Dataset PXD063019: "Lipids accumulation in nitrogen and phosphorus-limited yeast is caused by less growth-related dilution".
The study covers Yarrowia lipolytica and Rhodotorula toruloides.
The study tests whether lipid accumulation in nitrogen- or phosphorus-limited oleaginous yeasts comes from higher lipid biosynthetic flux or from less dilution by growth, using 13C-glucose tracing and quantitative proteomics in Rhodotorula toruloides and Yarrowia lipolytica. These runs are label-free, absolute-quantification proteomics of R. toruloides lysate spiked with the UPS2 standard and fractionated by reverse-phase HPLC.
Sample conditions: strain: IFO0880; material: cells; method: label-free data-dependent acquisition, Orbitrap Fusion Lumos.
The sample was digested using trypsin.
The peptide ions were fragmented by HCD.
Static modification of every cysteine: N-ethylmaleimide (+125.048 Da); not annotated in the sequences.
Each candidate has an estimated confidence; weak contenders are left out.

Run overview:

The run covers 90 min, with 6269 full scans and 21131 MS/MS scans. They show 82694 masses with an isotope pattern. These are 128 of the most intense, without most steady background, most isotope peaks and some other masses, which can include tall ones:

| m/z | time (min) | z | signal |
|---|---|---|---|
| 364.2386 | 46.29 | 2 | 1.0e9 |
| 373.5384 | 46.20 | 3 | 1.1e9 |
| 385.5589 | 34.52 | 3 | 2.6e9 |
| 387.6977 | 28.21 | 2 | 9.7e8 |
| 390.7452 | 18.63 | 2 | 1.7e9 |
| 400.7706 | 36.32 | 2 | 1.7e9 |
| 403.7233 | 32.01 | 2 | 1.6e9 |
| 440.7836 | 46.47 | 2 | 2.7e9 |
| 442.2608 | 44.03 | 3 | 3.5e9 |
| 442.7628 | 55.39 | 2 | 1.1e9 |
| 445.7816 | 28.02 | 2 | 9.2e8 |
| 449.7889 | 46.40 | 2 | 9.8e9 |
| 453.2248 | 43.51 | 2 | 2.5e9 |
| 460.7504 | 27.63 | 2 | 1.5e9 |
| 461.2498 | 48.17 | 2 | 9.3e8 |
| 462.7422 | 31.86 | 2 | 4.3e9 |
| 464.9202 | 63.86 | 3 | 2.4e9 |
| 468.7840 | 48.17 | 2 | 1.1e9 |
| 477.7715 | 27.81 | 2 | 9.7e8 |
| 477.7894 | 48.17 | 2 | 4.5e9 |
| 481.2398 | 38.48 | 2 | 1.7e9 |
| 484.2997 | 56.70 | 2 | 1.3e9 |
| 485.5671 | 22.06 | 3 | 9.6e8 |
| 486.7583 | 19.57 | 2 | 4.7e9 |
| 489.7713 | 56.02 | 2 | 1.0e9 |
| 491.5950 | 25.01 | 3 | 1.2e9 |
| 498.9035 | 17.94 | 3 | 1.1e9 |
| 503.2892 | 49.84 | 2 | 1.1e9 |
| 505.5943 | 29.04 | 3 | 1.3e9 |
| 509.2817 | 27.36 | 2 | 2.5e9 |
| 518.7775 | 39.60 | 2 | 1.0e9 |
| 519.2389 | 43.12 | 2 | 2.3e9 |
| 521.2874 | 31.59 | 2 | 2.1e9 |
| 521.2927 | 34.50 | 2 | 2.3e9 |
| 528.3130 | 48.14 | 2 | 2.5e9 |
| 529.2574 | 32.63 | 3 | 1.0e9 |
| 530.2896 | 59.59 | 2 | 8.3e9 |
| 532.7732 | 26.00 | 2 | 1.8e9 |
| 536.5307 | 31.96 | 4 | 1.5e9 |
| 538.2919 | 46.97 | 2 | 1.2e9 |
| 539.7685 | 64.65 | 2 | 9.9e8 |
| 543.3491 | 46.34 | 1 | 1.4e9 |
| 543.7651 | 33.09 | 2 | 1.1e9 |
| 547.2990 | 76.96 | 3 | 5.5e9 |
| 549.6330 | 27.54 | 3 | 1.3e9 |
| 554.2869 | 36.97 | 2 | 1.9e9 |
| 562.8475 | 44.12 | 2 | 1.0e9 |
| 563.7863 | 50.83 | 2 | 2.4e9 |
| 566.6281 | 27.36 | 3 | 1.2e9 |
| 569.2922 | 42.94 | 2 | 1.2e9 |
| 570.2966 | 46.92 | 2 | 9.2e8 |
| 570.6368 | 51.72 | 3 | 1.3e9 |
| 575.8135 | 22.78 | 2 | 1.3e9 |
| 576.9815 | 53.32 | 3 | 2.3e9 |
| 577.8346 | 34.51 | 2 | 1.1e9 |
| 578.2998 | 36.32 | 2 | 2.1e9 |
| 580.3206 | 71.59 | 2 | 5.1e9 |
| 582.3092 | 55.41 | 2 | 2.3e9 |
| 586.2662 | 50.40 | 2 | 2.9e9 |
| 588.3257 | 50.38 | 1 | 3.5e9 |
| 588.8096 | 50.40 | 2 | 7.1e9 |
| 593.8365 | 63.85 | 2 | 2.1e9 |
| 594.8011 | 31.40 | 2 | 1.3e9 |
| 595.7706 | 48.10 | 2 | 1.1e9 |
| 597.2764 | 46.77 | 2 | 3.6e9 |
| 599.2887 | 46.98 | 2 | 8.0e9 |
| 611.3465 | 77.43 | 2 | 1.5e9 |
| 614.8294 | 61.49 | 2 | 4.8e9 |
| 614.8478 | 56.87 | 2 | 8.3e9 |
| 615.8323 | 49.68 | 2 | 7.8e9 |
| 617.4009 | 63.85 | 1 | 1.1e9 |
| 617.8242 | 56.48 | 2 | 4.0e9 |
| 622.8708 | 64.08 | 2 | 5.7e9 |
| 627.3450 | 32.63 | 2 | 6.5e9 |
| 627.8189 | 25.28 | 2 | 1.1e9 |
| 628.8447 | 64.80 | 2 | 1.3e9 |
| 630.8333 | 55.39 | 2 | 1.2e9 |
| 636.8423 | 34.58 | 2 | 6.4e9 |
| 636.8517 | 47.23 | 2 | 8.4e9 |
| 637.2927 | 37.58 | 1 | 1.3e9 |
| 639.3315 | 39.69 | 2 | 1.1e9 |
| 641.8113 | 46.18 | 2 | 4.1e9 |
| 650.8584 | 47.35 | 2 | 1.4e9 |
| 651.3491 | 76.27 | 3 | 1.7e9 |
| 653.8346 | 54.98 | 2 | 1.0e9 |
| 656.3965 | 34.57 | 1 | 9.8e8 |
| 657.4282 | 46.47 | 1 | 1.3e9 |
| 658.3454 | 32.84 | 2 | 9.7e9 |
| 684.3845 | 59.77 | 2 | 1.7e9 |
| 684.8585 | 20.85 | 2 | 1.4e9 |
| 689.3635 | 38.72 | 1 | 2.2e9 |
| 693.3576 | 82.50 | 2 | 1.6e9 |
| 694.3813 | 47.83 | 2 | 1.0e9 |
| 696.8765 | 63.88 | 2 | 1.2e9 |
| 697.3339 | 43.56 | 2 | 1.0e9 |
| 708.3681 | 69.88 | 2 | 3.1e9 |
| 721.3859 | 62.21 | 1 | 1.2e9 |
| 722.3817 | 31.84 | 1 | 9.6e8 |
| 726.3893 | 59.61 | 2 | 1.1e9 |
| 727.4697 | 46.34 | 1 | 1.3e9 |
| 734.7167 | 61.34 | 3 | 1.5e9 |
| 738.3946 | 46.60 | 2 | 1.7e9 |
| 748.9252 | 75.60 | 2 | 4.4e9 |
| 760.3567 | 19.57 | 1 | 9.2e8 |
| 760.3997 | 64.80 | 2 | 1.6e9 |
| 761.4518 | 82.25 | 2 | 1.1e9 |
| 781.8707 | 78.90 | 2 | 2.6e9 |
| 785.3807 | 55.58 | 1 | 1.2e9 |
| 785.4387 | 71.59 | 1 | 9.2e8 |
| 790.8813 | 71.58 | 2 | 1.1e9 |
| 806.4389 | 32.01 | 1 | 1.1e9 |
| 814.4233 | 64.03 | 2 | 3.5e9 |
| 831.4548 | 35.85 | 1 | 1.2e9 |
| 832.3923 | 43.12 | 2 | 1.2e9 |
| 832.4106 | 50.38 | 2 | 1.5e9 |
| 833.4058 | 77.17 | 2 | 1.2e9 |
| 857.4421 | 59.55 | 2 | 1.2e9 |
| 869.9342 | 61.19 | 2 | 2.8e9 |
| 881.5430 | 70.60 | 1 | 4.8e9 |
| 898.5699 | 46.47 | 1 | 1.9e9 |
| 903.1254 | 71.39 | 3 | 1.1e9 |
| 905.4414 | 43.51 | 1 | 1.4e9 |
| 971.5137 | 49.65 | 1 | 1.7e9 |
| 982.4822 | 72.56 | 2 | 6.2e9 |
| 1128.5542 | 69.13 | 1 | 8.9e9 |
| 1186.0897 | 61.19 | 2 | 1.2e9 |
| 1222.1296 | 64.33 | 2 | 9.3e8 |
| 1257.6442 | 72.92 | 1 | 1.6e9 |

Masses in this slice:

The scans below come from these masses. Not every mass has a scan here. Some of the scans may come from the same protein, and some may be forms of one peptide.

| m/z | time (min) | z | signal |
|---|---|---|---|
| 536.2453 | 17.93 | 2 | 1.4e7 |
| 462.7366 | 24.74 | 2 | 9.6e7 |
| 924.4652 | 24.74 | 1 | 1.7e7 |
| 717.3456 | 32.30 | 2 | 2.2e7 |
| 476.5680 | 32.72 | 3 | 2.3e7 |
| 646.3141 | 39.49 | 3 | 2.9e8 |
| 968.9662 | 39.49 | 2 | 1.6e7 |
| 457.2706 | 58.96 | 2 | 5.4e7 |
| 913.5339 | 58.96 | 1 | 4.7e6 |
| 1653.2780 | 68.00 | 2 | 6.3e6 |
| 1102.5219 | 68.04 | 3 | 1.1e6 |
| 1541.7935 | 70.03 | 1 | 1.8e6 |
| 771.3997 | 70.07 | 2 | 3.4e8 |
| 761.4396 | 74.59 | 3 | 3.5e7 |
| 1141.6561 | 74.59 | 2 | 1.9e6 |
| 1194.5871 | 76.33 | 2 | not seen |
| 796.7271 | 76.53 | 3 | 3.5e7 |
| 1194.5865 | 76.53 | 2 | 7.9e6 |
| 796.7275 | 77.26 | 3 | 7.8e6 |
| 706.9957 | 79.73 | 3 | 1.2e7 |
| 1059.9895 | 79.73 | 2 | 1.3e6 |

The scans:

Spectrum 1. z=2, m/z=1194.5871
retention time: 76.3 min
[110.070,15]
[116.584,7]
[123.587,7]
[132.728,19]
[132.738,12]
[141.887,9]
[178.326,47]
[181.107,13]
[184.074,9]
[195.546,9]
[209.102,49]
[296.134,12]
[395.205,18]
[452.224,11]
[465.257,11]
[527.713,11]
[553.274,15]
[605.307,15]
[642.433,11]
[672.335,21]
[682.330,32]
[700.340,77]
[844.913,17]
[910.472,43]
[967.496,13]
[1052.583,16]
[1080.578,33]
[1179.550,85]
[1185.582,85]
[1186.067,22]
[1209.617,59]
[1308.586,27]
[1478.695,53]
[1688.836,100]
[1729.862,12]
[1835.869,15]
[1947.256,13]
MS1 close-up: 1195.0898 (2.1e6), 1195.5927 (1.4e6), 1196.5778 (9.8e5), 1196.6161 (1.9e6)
Marked peaks:
imm(H): 110.070
a(2): 181.107
b(2): 209.102
b(3): 296.134
b(4): 395.205
b(5): 452.224
b(6): 553.274
y(5): 605.307
b(7)-H2O: 682.330
b(7): 700.340
y(15) 2+: 844.913
b(9): 910.472
b(10): 967.496
a(11): 1052.583
b(11): 1080.578
y(10): 1179.550
p-H2O 2+: 1185.582
p-NH3 2+: 1186.067
b(12): 1209.617
y(11): 1308.586
y(13): 1478.695
y(15): 1688.836
ID: HASVGTFPIGIEPSQFDESLEK
Conf.: 99%

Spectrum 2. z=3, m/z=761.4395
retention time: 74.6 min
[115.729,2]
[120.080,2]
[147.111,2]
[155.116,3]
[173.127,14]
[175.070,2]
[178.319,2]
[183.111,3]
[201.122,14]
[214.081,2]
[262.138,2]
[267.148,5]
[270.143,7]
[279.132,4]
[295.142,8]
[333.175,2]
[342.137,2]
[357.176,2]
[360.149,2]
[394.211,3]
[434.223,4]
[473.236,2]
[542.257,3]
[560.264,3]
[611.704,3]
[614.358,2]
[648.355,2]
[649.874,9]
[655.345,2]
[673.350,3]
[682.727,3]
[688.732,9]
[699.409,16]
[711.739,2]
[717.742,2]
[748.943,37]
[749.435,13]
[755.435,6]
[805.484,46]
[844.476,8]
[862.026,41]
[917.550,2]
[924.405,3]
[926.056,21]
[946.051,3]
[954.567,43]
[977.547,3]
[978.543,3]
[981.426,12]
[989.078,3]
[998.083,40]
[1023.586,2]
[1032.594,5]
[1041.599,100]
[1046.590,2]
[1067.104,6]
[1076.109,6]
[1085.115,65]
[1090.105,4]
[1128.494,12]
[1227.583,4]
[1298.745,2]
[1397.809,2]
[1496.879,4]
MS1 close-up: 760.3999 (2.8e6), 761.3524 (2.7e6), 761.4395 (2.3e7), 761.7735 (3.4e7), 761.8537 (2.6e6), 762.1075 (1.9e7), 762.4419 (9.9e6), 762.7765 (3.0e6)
Marked peaks:
y(1): 147.111
a(2): 173.127
int. SS: 175.070
b(2)-H2O: 183.111
b(2): 201.122
y(2): 262.138
b(3)-H2O: 270.143
y(3): 333.175
b(4)-H2O: 357.176
int. SSGQ: 360.149
y(4): 434.223
b(6)-H2O: 542.257
b(6): 560.264
y(11) 2+: 614.358
y(6): 648.355
y(12) 2+: 649.874
b(7)-H2O: 655.345
b(7): 673.350
y(13) 2+: 699.409
y(14) 2+: 748.943
p-H2O 3+: 755.435
y(15) 2+: 805.484
y(8): 844.476
y(16) 2+: 862.026
y(17)-NH3 2+: 917.550
y(17) 2+: 926.056
y(18)-NH3 2+: 946.051
y(18) 2+: 954.567
y(19)-H2O 2+: 989.078
y(19) 2+: 998.083
y(20)-H2O 2+: 1032.594
y(20) 2+: 1041.599
y(21)-H2O 2+: 1076.109
y(21) 2+: 1085.115
y(12): 1298.745
y(13): 1397.809
y(14): 1496.879
ID: LSSSGQLIVVANRLPVTITADK
Conf.: 99%
Likely interfering peptide: FFVFGGQTDDGGFK (2+), giving b(2) 295.142, b(3) 394.211, y(9) 924.405, y(10) 981.426, y(11) 1128.494

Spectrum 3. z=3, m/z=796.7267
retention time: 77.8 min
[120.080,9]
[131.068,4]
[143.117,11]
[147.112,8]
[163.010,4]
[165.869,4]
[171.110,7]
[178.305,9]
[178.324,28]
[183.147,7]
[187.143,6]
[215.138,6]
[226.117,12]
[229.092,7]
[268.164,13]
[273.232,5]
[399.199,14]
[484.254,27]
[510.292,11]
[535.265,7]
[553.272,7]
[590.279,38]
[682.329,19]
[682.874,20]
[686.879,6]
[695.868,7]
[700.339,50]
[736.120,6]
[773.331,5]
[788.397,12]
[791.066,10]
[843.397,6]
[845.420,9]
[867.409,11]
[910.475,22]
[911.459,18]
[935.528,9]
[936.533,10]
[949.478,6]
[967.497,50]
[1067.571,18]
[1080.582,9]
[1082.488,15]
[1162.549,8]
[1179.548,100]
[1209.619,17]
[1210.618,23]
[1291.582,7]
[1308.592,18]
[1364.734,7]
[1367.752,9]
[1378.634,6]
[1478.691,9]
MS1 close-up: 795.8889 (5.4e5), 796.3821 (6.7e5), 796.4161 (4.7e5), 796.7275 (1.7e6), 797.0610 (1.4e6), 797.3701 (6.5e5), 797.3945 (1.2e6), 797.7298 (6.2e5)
The same neutral mass as scan 1, at another charge. Recurring here: that scan's b(7), b(9), b(10), b(11), b(12), y(10), y(11) and y(13).
Marked peaks:
imm(F): 120.080
y(1): 147.112
int. PIG: 268.164
b(8) 2+: 399.199
b(10) 2+: 484.254
int. PIGIE: 510.292
b(6)-H2O: 535.265
b(6): 553.272
y(10) 2+: 590.279
b(7)-H2O: 682.329
b(7): 700.339
y(7): 867.409
b(9): 910.475
b(10)-H2O: 949.478
b(10): 967.497
b(11): 1080.582
y(9): 1082.488
y(10): 1179.548
b(12): 1209.619
b(12) isotope: 1210.618
y(11): 1308.592
y(13): 1478.691
ID: HASVGTFPIGIEPSQFDESLEK
Conf.: 90%

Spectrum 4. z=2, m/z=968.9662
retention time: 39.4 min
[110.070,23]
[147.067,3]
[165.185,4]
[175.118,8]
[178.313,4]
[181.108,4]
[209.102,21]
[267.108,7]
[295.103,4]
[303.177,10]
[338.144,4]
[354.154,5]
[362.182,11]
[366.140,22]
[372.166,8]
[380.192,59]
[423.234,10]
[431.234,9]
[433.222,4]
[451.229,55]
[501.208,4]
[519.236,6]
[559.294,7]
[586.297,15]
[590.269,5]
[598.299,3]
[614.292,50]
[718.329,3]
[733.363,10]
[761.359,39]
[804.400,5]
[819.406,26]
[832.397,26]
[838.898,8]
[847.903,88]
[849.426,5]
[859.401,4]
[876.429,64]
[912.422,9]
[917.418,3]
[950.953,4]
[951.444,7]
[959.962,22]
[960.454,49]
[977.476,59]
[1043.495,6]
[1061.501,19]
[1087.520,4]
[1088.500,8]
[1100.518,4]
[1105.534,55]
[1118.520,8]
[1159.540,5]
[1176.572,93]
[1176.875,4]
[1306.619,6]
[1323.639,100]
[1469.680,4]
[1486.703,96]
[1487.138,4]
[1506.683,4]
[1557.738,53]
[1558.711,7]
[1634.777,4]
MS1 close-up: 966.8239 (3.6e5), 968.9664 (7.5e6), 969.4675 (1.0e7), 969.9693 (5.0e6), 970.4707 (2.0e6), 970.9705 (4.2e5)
Marked peaks:
imm(H): 110.070
y(1): 175.118
int. HA-CO: 181.108
int. HA: 209.102
int. EH: 267.108
y(3): 303.177
int. EHA: 338.144
b(3)-H2O: 362.182
int. HAY: 372.166
b(3): 380.192
a(4): 423.234
y(4): 431.234
b(4)-H2O: 433.222
b(4): 451.229
int. EHAY: 501.208
int. HAYF: 519.236
y(5): 559.294
a(5): 586.297
b(5): 614.292
a(6): 733.363
b(6): 761.359
a(7): 804.400
y(7): 819.406
b(7): 832.397
y(15)-H2O 2+: 838.898
y(15) 2+: 847.903
y(8)-NH3: 859.401
y(8): 876.429
y(16) 2+: 912.422
p-H2O 2+: 959.962
b(8): 960.454
y(9): 977.476
b(9)-H2O: 1043.495
b(9): 1061.501
y(10)-H2O: 1087.520
y(10)-NH3: 1088.500
b(10)-H2O: 1100.518
y(10): 1105.534
b(10): 1118.520
y(11)-NH3: 1159.540
y(11): 1176.572
y(12)-NH3: 1306.619
y(12): 1323.639
y(13)-NH3: 1469.680
y(13): 1486.703
b(13): 1506.683
y(14): 1557.738
ID: LEHAYFAQTGPYQQGAR
Conf.: 99%

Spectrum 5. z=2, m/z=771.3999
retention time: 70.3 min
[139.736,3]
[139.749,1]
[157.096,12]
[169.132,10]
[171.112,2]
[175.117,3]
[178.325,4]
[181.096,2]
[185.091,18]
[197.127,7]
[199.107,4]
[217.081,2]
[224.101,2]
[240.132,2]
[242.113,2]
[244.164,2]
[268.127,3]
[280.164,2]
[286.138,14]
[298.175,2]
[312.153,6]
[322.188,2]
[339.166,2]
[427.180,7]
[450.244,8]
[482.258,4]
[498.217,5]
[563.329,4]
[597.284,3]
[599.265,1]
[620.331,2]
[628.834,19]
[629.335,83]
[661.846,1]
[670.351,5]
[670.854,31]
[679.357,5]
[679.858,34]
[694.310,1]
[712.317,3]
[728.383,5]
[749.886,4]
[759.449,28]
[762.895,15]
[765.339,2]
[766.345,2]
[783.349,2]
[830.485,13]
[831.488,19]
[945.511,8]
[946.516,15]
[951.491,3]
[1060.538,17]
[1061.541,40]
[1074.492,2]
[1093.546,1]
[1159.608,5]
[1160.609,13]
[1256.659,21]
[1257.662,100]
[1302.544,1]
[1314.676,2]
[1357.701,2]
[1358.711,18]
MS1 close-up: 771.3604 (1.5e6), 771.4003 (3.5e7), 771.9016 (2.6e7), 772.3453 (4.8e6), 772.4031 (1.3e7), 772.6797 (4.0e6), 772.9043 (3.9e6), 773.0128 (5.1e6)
Marked peaks:
a(2): 157.096
y(1): 175.117
b(2): 185.091
b(3)-H2O: 268.127
int. TPV-H2O: 280.164
b(3): 286.138
int. TPV: 298.175
int. PVD: 312.153
y(2): 322.188
int. PVDD: 427.180
y(4): 450.244
b(5): 482.258
int. PVDDA: 498.217
y(5): 563.329
b(6): 597.284
y(12) 2+: 628.834
y(13)-H2O 2+: 670.351
y(13) 2+: 679.357
b(7): 712.317
y(7): 759.449
b(8)-H2O: 765.339
b(8): 783.349
y(8): 830.485
y(9): 945.511
y(10): 1060.538
y(11): 1159.608
y(12): 1256.659
y(13): 1357.701
ID: SPTPVDDAPVLGAFR
Conf.: 99%

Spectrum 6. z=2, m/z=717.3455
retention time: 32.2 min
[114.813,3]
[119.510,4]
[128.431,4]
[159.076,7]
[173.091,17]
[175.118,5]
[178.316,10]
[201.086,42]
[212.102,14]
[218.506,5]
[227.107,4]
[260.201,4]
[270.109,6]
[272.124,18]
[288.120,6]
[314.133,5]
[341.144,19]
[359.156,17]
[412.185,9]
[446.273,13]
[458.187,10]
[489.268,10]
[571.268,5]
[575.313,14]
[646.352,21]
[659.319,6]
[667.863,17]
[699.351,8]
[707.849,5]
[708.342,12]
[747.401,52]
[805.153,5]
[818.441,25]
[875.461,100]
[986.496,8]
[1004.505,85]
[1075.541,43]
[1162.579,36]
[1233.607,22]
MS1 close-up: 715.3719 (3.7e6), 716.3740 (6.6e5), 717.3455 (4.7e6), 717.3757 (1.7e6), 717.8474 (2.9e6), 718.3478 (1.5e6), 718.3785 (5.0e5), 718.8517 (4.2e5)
Marked peaks:
int. AS: 159.076
a(2): 173.091
y(1): 175.118
b(2): 201.086
int. EAS-H2O: 270.109
b(3): 272.124
int. EAS: 288.120
b(4)-H2O: 341.144
b(4): 359.156
b(5)-H2O: 412.185
y(4): 446.273
y(5): 575.313
y(6): 646.352
p-H2O 2+: 708.342
y(7): 747.401
y(8): 818.441
y(9): 875.461
y(10)-H2O: 986.496
y(10): 1004.505
y(11): 1075.541
y(12): 1162.579
y(13): 1233.607
ID: AEASAEGATAESLAR
Conf.: 99%

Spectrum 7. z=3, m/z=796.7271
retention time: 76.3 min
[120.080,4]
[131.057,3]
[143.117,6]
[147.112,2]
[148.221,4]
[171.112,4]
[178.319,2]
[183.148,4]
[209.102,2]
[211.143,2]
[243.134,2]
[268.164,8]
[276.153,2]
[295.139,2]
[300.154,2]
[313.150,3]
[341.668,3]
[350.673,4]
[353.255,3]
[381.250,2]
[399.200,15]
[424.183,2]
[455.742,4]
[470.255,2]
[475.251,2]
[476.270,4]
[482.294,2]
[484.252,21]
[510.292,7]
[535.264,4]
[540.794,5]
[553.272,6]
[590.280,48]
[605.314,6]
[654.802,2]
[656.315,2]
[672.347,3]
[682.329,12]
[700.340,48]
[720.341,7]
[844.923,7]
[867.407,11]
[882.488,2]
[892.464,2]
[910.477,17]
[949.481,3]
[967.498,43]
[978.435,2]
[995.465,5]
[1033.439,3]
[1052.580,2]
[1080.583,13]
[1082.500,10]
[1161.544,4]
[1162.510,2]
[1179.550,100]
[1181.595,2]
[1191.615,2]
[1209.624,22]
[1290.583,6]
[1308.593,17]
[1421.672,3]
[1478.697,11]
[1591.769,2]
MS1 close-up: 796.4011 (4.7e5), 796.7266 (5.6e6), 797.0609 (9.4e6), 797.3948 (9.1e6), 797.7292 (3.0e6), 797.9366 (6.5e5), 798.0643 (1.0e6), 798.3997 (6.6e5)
The same neutral mass as scan 1, in a different charge state and at about the same time. Shared peaks include that scan's b(10), b(11), b(12), y(5), y(10), y(11), y(13) and y(15) 2+.
Marked peaks:
imm(F): 120.080
int. IG-CO: 143.117
y(1): 147.112
int. IG: 171.112
int. PI-CO: 183.148
b(2): 209.102
int. PI: 211.143
int. IE: 243.134
int. PIG: 268.164
y(2): 276.153
int. PSQ-H2O: 295.139
int. GIE: 300.154
int. PSQ: 313.150
b(7)-H2O 2+: 341.668
b(7) 2+: 350.673
int. PIGI: 381.250
b(8) 2+: 399.200
b(9) 2+: 455.742
b(10)-H2O 2+: 475.251
y(4): 476.270
b(10) 2+: 484.252
int. PIGIE: 510.292
b(6)-H2O: 535.264
b(11) 2+: 540.794
b(6): 553.272
y(10) 2+: 590.280
y(5): 605.314
y(11) 2+: 654.802
a(7): 672.347
b(7)-H2O: 682.329
b(7): 700.340
y(6): 720.341
y(15) 2+: 844.923
y(7): 867.407
b(9)-H2O: 892.464
b(9): 910.477
b(10)-H2O: 949.481
b(10): 967.498
y(8)-NH3: 978.435
y(8): 995.465
a(11): 1052.580
b(11): 1080.583
y(9): 1082.500
y(10)-H2O: 1161.544
y(10): 1179.550
b(12)-H2O: 1191.615
b(12): 1209.624
y(11)-H2O: 1290.583
y(11): 1308.593
y(12): 1421.672
y(13): 1478.697
y(14): 1591.769
ID: HASVGTFPIGIEPSQFDESLEK
Conf.: 99%

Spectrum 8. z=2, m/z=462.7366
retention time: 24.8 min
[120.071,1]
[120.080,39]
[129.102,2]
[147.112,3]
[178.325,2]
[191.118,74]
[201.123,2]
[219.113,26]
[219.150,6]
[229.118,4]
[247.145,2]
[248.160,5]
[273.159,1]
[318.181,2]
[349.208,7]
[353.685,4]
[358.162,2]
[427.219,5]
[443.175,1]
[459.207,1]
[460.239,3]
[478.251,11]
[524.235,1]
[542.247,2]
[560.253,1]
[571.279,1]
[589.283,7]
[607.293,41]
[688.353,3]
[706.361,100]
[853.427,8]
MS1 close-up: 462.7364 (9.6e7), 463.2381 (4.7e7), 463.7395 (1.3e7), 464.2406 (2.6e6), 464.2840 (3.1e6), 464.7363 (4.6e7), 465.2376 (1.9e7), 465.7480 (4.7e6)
Marked peaks:
imm(F): 120.080
y(1)-H2O: 129.102
y(1): 147.112
a(2): 191.118
int. VE-CO: 201.123
b(2): 219.113
int. FV-CO: 219.150
int. VE: 229.118
int. FV: 247.145
y(2): 248.160
b(3): 318.181
y(3): 349.208
y(6) 2+: 353.685
int. VEE: 358.162
y(7) 2+: 427.219
int. VEET: 459.207
y(4)-H2O: 460.239
y(4): 478.251
y(5)-H2O: 589.283
y(5): 607.293
y(6)-H2O: 688.353
y(6): 706.361
y(7): 853.427
ID: AFVEETTK
Conf.: 99%

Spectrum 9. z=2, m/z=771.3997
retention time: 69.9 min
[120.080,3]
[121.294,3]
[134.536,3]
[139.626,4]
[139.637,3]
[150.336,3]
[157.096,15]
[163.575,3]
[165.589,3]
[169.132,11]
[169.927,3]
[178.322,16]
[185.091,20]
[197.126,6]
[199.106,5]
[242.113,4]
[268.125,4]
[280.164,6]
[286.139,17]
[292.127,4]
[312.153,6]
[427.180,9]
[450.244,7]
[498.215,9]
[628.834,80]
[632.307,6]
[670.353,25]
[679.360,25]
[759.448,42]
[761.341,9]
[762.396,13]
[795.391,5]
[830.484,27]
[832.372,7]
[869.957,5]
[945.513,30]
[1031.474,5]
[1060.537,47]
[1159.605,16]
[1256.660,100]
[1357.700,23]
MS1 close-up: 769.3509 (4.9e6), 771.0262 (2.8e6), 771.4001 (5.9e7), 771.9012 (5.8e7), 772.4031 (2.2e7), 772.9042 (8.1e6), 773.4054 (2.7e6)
Same precursor as scan 5 and at about the same time. Shared peaks include scan 5's y(8), y(9), y(10), y(11), y(12), y(12) 2+, y(13) and y(13) 2+.
Marked peaks:
imm(F): 120.080
a(2): 157.096
int. PV-CO: 169.132
b(2): 185.091
int. PV: 197.126
int. PT: 199.106
b(3)-H2O: 268.125
b(3): 286.139
int. PVD: 312.153
int. PVDD: 427.180
y(4): 450.244
int. PVDDA: 498.215
y(12) 2+: 628.834
y(13)-H2O 2+: 670.353
y(13) 2+: 679.360
y(7): 759.448
p-H2O 2+: 762.396
y(8): 830.484
y(9): 945.513
y(10): 1060.537
y(11): 1159.605
y(12): 1256.660
y(13): 1357.700
ID: SPTPVDDAPVLGAFR
Conf.: 99%

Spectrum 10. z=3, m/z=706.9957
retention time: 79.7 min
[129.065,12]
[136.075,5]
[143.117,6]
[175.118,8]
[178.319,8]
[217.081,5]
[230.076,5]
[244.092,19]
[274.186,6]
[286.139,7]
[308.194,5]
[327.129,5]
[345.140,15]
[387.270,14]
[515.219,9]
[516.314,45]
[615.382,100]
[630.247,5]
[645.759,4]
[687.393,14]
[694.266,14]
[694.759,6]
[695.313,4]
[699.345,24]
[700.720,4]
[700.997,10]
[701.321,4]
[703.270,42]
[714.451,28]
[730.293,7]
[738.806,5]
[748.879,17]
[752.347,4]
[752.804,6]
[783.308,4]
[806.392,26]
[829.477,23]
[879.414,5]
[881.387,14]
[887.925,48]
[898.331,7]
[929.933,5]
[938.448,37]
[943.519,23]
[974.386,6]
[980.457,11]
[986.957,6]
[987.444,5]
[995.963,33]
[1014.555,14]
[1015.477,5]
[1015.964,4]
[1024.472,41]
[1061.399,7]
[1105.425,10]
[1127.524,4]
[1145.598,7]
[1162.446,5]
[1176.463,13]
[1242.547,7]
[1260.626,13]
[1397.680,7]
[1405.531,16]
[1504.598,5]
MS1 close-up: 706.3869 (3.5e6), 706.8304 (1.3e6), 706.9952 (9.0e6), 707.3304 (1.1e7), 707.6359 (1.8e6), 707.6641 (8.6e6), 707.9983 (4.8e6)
Marked peaks:
b(2): 129.065
imm(Y): 136.075
y(1): 175.118
int. DT: 217.081
int. ND: 230.076
b(3): 244.092
y(2): 274.186
y(5) 2+: 308.194
b(4)-H2O: 327.129
b(4): 345.140
y(3): 387.270
y(4): 516.314
y(5): 615.382
b(12) 2+: 645.759
b(13)-H2O 2+: 694.266
b(13)-NH3 2+: 694.759
y(12) 2+: 699.345
p-H2O 3+: 700.997
p-NH3 3+: 701.321
b(13) 2+: 703.270
y(6): 714.451
y(13) 2+: 748.879
b(14) 2+: 752.804
y(14) 2+: 806.392
y(7): 829.477
y(15)-NH3 2+: 879.414
y(15) 2+: 887.925
y(16)-NH3 2+: 929.933
y(16) 2+: 938.448
y(8): 943.519
b(9): 974.386
y(17)-H2O 2+: 986.957
y(17)-NH3 2+: 987.444
y(17) 2+: 995.963
y(9): 1014.555
y(18)-NH3 2+: 1015.964
y(18) 2+: 1024.472
b(10): 1105.425
y(10): 1145.598
b(11): 1176.463
y(11): 1260.626
y(12): 1397.680
b(13): 1405.531
b(14): 1504.598
ID: AGDTYDVHDMANDVVELVR
Conf.: 99%

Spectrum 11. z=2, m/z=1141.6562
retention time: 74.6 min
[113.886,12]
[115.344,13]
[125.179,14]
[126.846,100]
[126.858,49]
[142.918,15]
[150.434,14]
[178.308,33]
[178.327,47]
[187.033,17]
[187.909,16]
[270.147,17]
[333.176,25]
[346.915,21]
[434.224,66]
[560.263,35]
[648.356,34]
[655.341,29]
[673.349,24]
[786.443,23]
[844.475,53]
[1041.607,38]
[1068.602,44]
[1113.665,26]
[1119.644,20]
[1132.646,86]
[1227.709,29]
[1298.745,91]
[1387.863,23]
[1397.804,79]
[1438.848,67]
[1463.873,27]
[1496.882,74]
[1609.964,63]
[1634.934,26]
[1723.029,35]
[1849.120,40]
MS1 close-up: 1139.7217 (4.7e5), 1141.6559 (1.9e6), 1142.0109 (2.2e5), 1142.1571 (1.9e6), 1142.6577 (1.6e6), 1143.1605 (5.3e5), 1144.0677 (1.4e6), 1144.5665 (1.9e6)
The same neutral mass as scan 2, at another charge and at about the same time. Shared peaks include scan 2's y(3), y(4), y(6), y(8), y(12), y(13), y(14) and y(20) 2+.
Marked peaks:
b(3)-H2O: 270.147
y(3): 333.176
y(4): 434.224
b(6): 560.263
y(6): 648.356
b(7)-H2O: 655.341
b(7): 673.349
b(8): 786.443
y(8): 844.475
y(20) 2+: 1041.607
b(21) 2+: 1068.602
y(10): 1113.665
p-H2O 2+: 1132.646
y(11): 1227.709
y(12): 1298.745
y(13): 1397.804
b(14): 1438.848
y(14): 1496.882
y(15): 1609.964
b(16): 1634.934
y(16): 1723.029
b(18): 1849.120
ID: LSSSGQLIVVANRLPVTITADK
Conf.: 99%

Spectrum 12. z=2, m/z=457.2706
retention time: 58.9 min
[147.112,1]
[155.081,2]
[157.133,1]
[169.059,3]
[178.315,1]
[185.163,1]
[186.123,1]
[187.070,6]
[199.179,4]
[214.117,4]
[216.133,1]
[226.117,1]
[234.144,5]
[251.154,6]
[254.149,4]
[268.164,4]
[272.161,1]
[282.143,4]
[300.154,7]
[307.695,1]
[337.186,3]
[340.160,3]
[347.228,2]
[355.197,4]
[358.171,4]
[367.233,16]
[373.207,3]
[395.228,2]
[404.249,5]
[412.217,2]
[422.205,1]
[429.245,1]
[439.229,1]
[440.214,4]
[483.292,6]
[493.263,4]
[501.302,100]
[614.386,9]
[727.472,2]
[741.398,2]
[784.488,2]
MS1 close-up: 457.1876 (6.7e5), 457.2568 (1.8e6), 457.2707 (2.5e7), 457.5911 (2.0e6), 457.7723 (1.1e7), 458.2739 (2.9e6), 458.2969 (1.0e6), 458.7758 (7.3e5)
Marked peaks:
y(1): 147.112
int. PG: 155.081
b(2)-H2O: 169.059
b(2): 187.070
y(2)-H2O: 216.133
y(2): 234.144
y(5) 2+: 251.154
int. IPG: 268.164
a(3): 272.161
b(3)-H2O: 282.143
b(3): 300.154
y(6) 2+: 307.695
y(3): 347.228
int. PGLS: 355.197
b(4)-H2O: 395.228
y(4): 404.249
y(5)-H2O: 483.292
y(5): 501.302
y(6): 614.386
y(7): 727.472
y(8): 784.488
ID: EGLIPGLSK
Conf.: 99%

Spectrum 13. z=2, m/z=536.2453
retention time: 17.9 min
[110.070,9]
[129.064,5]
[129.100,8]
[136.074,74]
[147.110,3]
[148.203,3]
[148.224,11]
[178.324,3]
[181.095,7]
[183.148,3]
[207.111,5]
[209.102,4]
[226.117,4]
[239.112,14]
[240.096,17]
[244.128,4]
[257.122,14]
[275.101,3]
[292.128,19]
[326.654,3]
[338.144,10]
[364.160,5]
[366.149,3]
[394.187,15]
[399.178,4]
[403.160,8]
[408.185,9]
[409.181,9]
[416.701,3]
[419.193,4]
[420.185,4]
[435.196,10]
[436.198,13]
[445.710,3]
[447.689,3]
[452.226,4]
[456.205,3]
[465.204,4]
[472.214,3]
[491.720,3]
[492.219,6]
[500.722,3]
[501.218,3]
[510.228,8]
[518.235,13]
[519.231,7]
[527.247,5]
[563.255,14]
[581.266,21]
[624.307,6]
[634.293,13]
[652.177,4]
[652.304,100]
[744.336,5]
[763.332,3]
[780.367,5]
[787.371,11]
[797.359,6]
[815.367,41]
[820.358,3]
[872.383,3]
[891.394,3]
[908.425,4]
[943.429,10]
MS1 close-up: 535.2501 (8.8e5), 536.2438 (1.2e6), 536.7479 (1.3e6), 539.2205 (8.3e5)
Marked peaks: -
ID: unknown

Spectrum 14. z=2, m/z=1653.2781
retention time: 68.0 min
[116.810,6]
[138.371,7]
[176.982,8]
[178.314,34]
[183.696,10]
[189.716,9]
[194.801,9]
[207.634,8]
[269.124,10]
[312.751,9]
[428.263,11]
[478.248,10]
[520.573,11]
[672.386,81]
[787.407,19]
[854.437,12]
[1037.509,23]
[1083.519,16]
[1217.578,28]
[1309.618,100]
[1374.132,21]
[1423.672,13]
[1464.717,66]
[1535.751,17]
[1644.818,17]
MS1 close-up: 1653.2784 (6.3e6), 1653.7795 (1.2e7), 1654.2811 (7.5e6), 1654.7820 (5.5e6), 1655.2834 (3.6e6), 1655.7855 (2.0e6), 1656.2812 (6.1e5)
Marked peaks:
y(4): 428.263
y(6): 672.386
y(7): 787.407
b(9)-H2O: 854.437
y(9): 1037.509
y(24) 2+: 1217.578
y(26) 2+: 1309.618
y(27) 2+: 1374.132
y(28) 2+: 1423.672
y(14): 1464.717
y(15): 1535.751
ID: SLTGTVEPSPNPSQSSSNAPSGSVSYDPFGPVR
Conf.: 90%

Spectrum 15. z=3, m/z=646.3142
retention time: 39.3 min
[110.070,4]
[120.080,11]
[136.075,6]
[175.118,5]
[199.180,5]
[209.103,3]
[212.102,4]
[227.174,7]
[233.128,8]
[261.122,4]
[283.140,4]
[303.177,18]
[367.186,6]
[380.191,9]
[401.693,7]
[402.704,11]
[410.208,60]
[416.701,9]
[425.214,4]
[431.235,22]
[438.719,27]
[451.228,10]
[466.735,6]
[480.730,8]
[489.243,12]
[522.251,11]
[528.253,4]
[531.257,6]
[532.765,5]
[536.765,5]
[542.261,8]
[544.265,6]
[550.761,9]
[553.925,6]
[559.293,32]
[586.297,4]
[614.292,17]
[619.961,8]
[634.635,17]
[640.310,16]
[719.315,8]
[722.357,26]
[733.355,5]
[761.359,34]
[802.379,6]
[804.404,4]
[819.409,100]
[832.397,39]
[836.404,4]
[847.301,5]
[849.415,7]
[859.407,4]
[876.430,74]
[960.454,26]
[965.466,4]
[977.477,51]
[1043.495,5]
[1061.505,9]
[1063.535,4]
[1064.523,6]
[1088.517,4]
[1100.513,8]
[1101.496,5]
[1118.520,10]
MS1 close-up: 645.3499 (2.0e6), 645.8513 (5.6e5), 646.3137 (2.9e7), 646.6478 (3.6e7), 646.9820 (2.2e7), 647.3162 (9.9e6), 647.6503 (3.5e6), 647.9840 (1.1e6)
The same neutral mass as scan 4, in a different charge state and at about the same time. Shared peaks include that scan's b(10), y(1), y(3), y(4), y(5), y(7), y(8) and y(9).
Marked peaks:
imm(H): 110.070
imm(F): 120.080
imm(Y): 136.075
y(1): 175.118
int. HA: 209.103
int. PY-CO: 233.128
int. PY: 261.122
y(3): 303.177
b(3): 380.191
y(7)-NH3 2+: 401.693
y(7) 2+: 410.208
b(7) 2+: 416.701
y(4): 431.235
y(8) 2+: 438.719
b(4): 451.228
b(8) 2+: 480.730
y(9) 2+: 489.243
b(9)-H2O 2+: 522.251
b(9) 2+: 531.257
y(5)-NH3: 542.261
y(10)-H2O 2+: 544.265
b(10)-H2O 2+: 550.761
y(5): 559.293
a(5): 586.297
b(5): 614.292
p-H2O 3+: 640.310
y(6): 722.357
b(6): 761.359
y(7)-NH3: 802.379
a(7): 804.404
y(7): 819.409
b(7): 832.397
y(8)-NH3: 859.407
y(8): 876.430
b(8): 960.454
y(9): 977.477
b(9)-H2O: 1043.495
b(9): 1061.505
y(10)-NH3: 1088.517
b(10)-H2O: 1100.513
b(10)-NH3: 1101.496
b(10): 1118.520
ID: LEHAYFAQTGPYQQGAR
Conf.: 99%

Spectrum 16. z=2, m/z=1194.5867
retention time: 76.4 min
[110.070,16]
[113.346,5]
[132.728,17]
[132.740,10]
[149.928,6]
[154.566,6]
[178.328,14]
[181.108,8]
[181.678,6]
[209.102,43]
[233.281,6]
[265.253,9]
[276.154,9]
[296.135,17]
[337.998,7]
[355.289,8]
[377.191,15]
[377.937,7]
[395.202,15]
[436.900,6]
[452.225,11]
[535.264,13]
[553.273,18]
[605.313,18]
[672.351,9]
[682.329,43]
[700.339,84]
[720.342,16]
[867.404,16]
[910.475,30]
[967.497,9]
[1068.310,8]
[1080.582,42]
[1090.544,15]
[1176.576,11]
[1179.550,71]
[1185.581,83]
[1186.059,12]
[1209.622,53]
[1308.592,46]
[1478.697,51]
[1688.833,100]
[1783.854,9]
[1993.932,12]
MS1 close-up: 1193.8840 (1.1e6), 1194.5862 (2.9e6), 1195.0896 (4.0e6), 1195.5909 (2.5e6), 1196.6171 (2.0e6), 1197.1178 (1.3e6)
The same neutral mass as scan 3, at another charge. Shared peaks include that scan's b(9), b(10), b(11), b(12), y(7), y(10), y(11) and y(13).
Marked peaks:
imm(H): 110.070
a(2): 181.108
b(2): 209.102
y(2): 276.154
b(3): 296.135
b(4)-H2O: 377.191
b(4): 395.202
b(5): 452.225
b(6)-H2O: 535.264
b(6): 553.273
y(5): 605.313
b(7)-H2O: 682.329
b(7): 700.339
y(6): 720.342
y(7): 867.404
b(9): 910.475
b(10): 967.497
b(11): 1080.582
y(20) 2+: 1090.544
y(10): 1179.550
p-H2O 2+: 1185.581
b(12): 1209.622
y(11): 1308.592
y(13): 1478.697
y(15): 1688.833
b(17): 1783.854
ID: HASVGTFPIGIEPSQFDESLEK
Conf.: 99%

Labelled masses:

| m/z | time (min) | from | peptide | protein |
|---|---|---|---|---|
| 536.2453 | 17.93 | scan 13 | unassigned | - |
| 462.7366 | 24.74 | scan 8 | AFVEETTK | Translation initiation factor eIF-2B subunit alpha/beta/delta-like protein (A0A0K3CCG3) |
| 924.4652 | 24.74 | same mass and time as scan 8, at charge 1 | AFVEETTK | Translation initiation factor eIF-2B subunit alpha/beta/delta-like protein (A0A0K3CCG3) |
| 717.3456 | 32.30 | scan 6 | AEASAEGATAESLAR | Translation initiation factor eIF-2B subunit alpha/beta/delta-like protein (A0A0K3CCG3) |
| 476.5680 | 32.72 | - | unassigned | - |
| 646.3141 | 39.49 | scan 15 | LEHAYFAQTGPYQQGAR | Translation initiation factor eIF-2B subunit alpha/beta/delta-like protein (A0A0K3CCG3) |
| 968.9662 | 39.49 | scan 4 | LEHAYFAQTGPYQQGAR | Translation initiation factor eIF-2B subunit alpha/beta/delta-like protein (A0A0K3CCG3) |
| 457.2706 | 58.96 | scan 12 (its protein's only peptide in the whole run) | EGLIPGLSK | Homoserine kinase (A0A061AVZ6) (rests on one peptide) |
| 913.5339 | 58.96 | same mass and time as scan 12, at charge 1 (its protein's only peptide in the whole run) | EGLIPGLSK | Homoserine kinase (A0A061AVZ6) (rests on one peptide) |
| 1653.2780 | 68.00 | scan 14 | SLTGTVEPSPNPSQSSSNAPSGSVSYDPFGPVR | BY PROTMAP: gi|472582002|gb|EMS19710.1| Rho GTPase-activating protein [Rhodosporidium toruloides NP11] gi|647395051|emb|CDR36287.1| RHTO0S01e18338g1_1 [Rhodosporidium toruloides] (A0A0K3C8L7) |
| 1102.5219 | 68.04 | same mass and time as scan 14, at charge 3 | SLTGTVEPSPNPSQSSSNAPSGSVSYDPFGPVR | BY PROTMAP: gi|472582002|gb|EMS19710.1| Rho GTPase-activating protein [Rhodosporidium toruloides NP11] gi|647395051|emb|CDR36287.1| RHTO0S01e18338g1_1 [Rhodosporidium toruloides] (A0A0K3C8L7) |
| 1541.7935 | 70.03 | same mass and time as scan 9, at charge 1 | SPTPVDDAPVLGAFR | Translation initiation factor eIF-2B subunit alpha/beta/delta-like protein (A0A0K3CCG3) |
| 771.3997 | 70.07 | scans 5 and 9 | SPTPVDDAPVLGAFR | Translation initiation factor eIF-2B subunit alpha/beta/delta-like protein (A0A0K3CCG3) |
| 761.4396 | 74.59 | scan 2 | LSSSGQLIVVANRLPVTITADK | alpha,alpha-trehalose-phosphate synthase (UDP-forming) (A0A2S9ZWM2) |
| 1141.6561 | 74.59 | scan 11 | LSSSGQLIVVANRLPVTITADK | alpha,alpha-trehalose-phosphate synthase (UDP-forming) (A0A2S9ZWM2) |
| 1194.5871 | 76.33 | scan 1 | HASVGTFPIGIEPSQFDESLEK | alpha,alpha-trehalose-phosphate synthase (UDP-forming) (A0A2S9ZWM2) |
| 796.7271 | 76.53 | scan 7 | HASVGTFPIGIEPSQFDESLEK | alpha,alpha-trehalose-phosphate synthase (UDP-forming) (A0A2S9ZWM2) |
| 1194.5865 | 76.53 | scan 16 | HASVGTFPIGIEPSQFDESLEK | alpha,alpha-trehalose-phosphate synthase (UDP-forming) (A0A2S9ZWM2) |
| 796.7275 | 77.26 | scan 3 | HASVGTFPIGIEPSQFDESLEK | alpha,alpha-trehalose-phosphate synthase (UDP-forming) (A0A2S9ZWM2) |
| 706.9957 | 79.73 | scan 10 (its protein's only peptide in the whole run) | AGDTYDVHDMANDVVELVR | Alpha/Beta hydrolase fold (A0A0K3CM98) (rests on one peptide) |
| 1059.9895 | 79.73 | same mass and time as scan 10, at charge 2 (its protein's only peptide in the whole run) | AGDTYDVHDMANDVVELVR | Alpha/Beta hydrolase fold (A0A0K3CM98) (rests on one peptide) |

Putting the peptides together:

- Scans 1, 2, 3, 7, 11 and 16: 2 peptides of alpha,alpha-trehalose-phosphate synthase (UDP-forming) (AAT19DRAFT_11389, A0A2S9ZWM2). These scans cover residues 27-48 and 307-328 of its 576 residues.
- Scans 4, 5, 6, 8, 9 and 15: 4 peptides of Translation initiation factor eIF-2B subunit alpha/beta/delta-like protein (FGENESH: predicted gene_3.562, A0A0K3CCG3). These scans cover residues 287-301, 422-436, 502-518 and 698-705 of its 706 residues.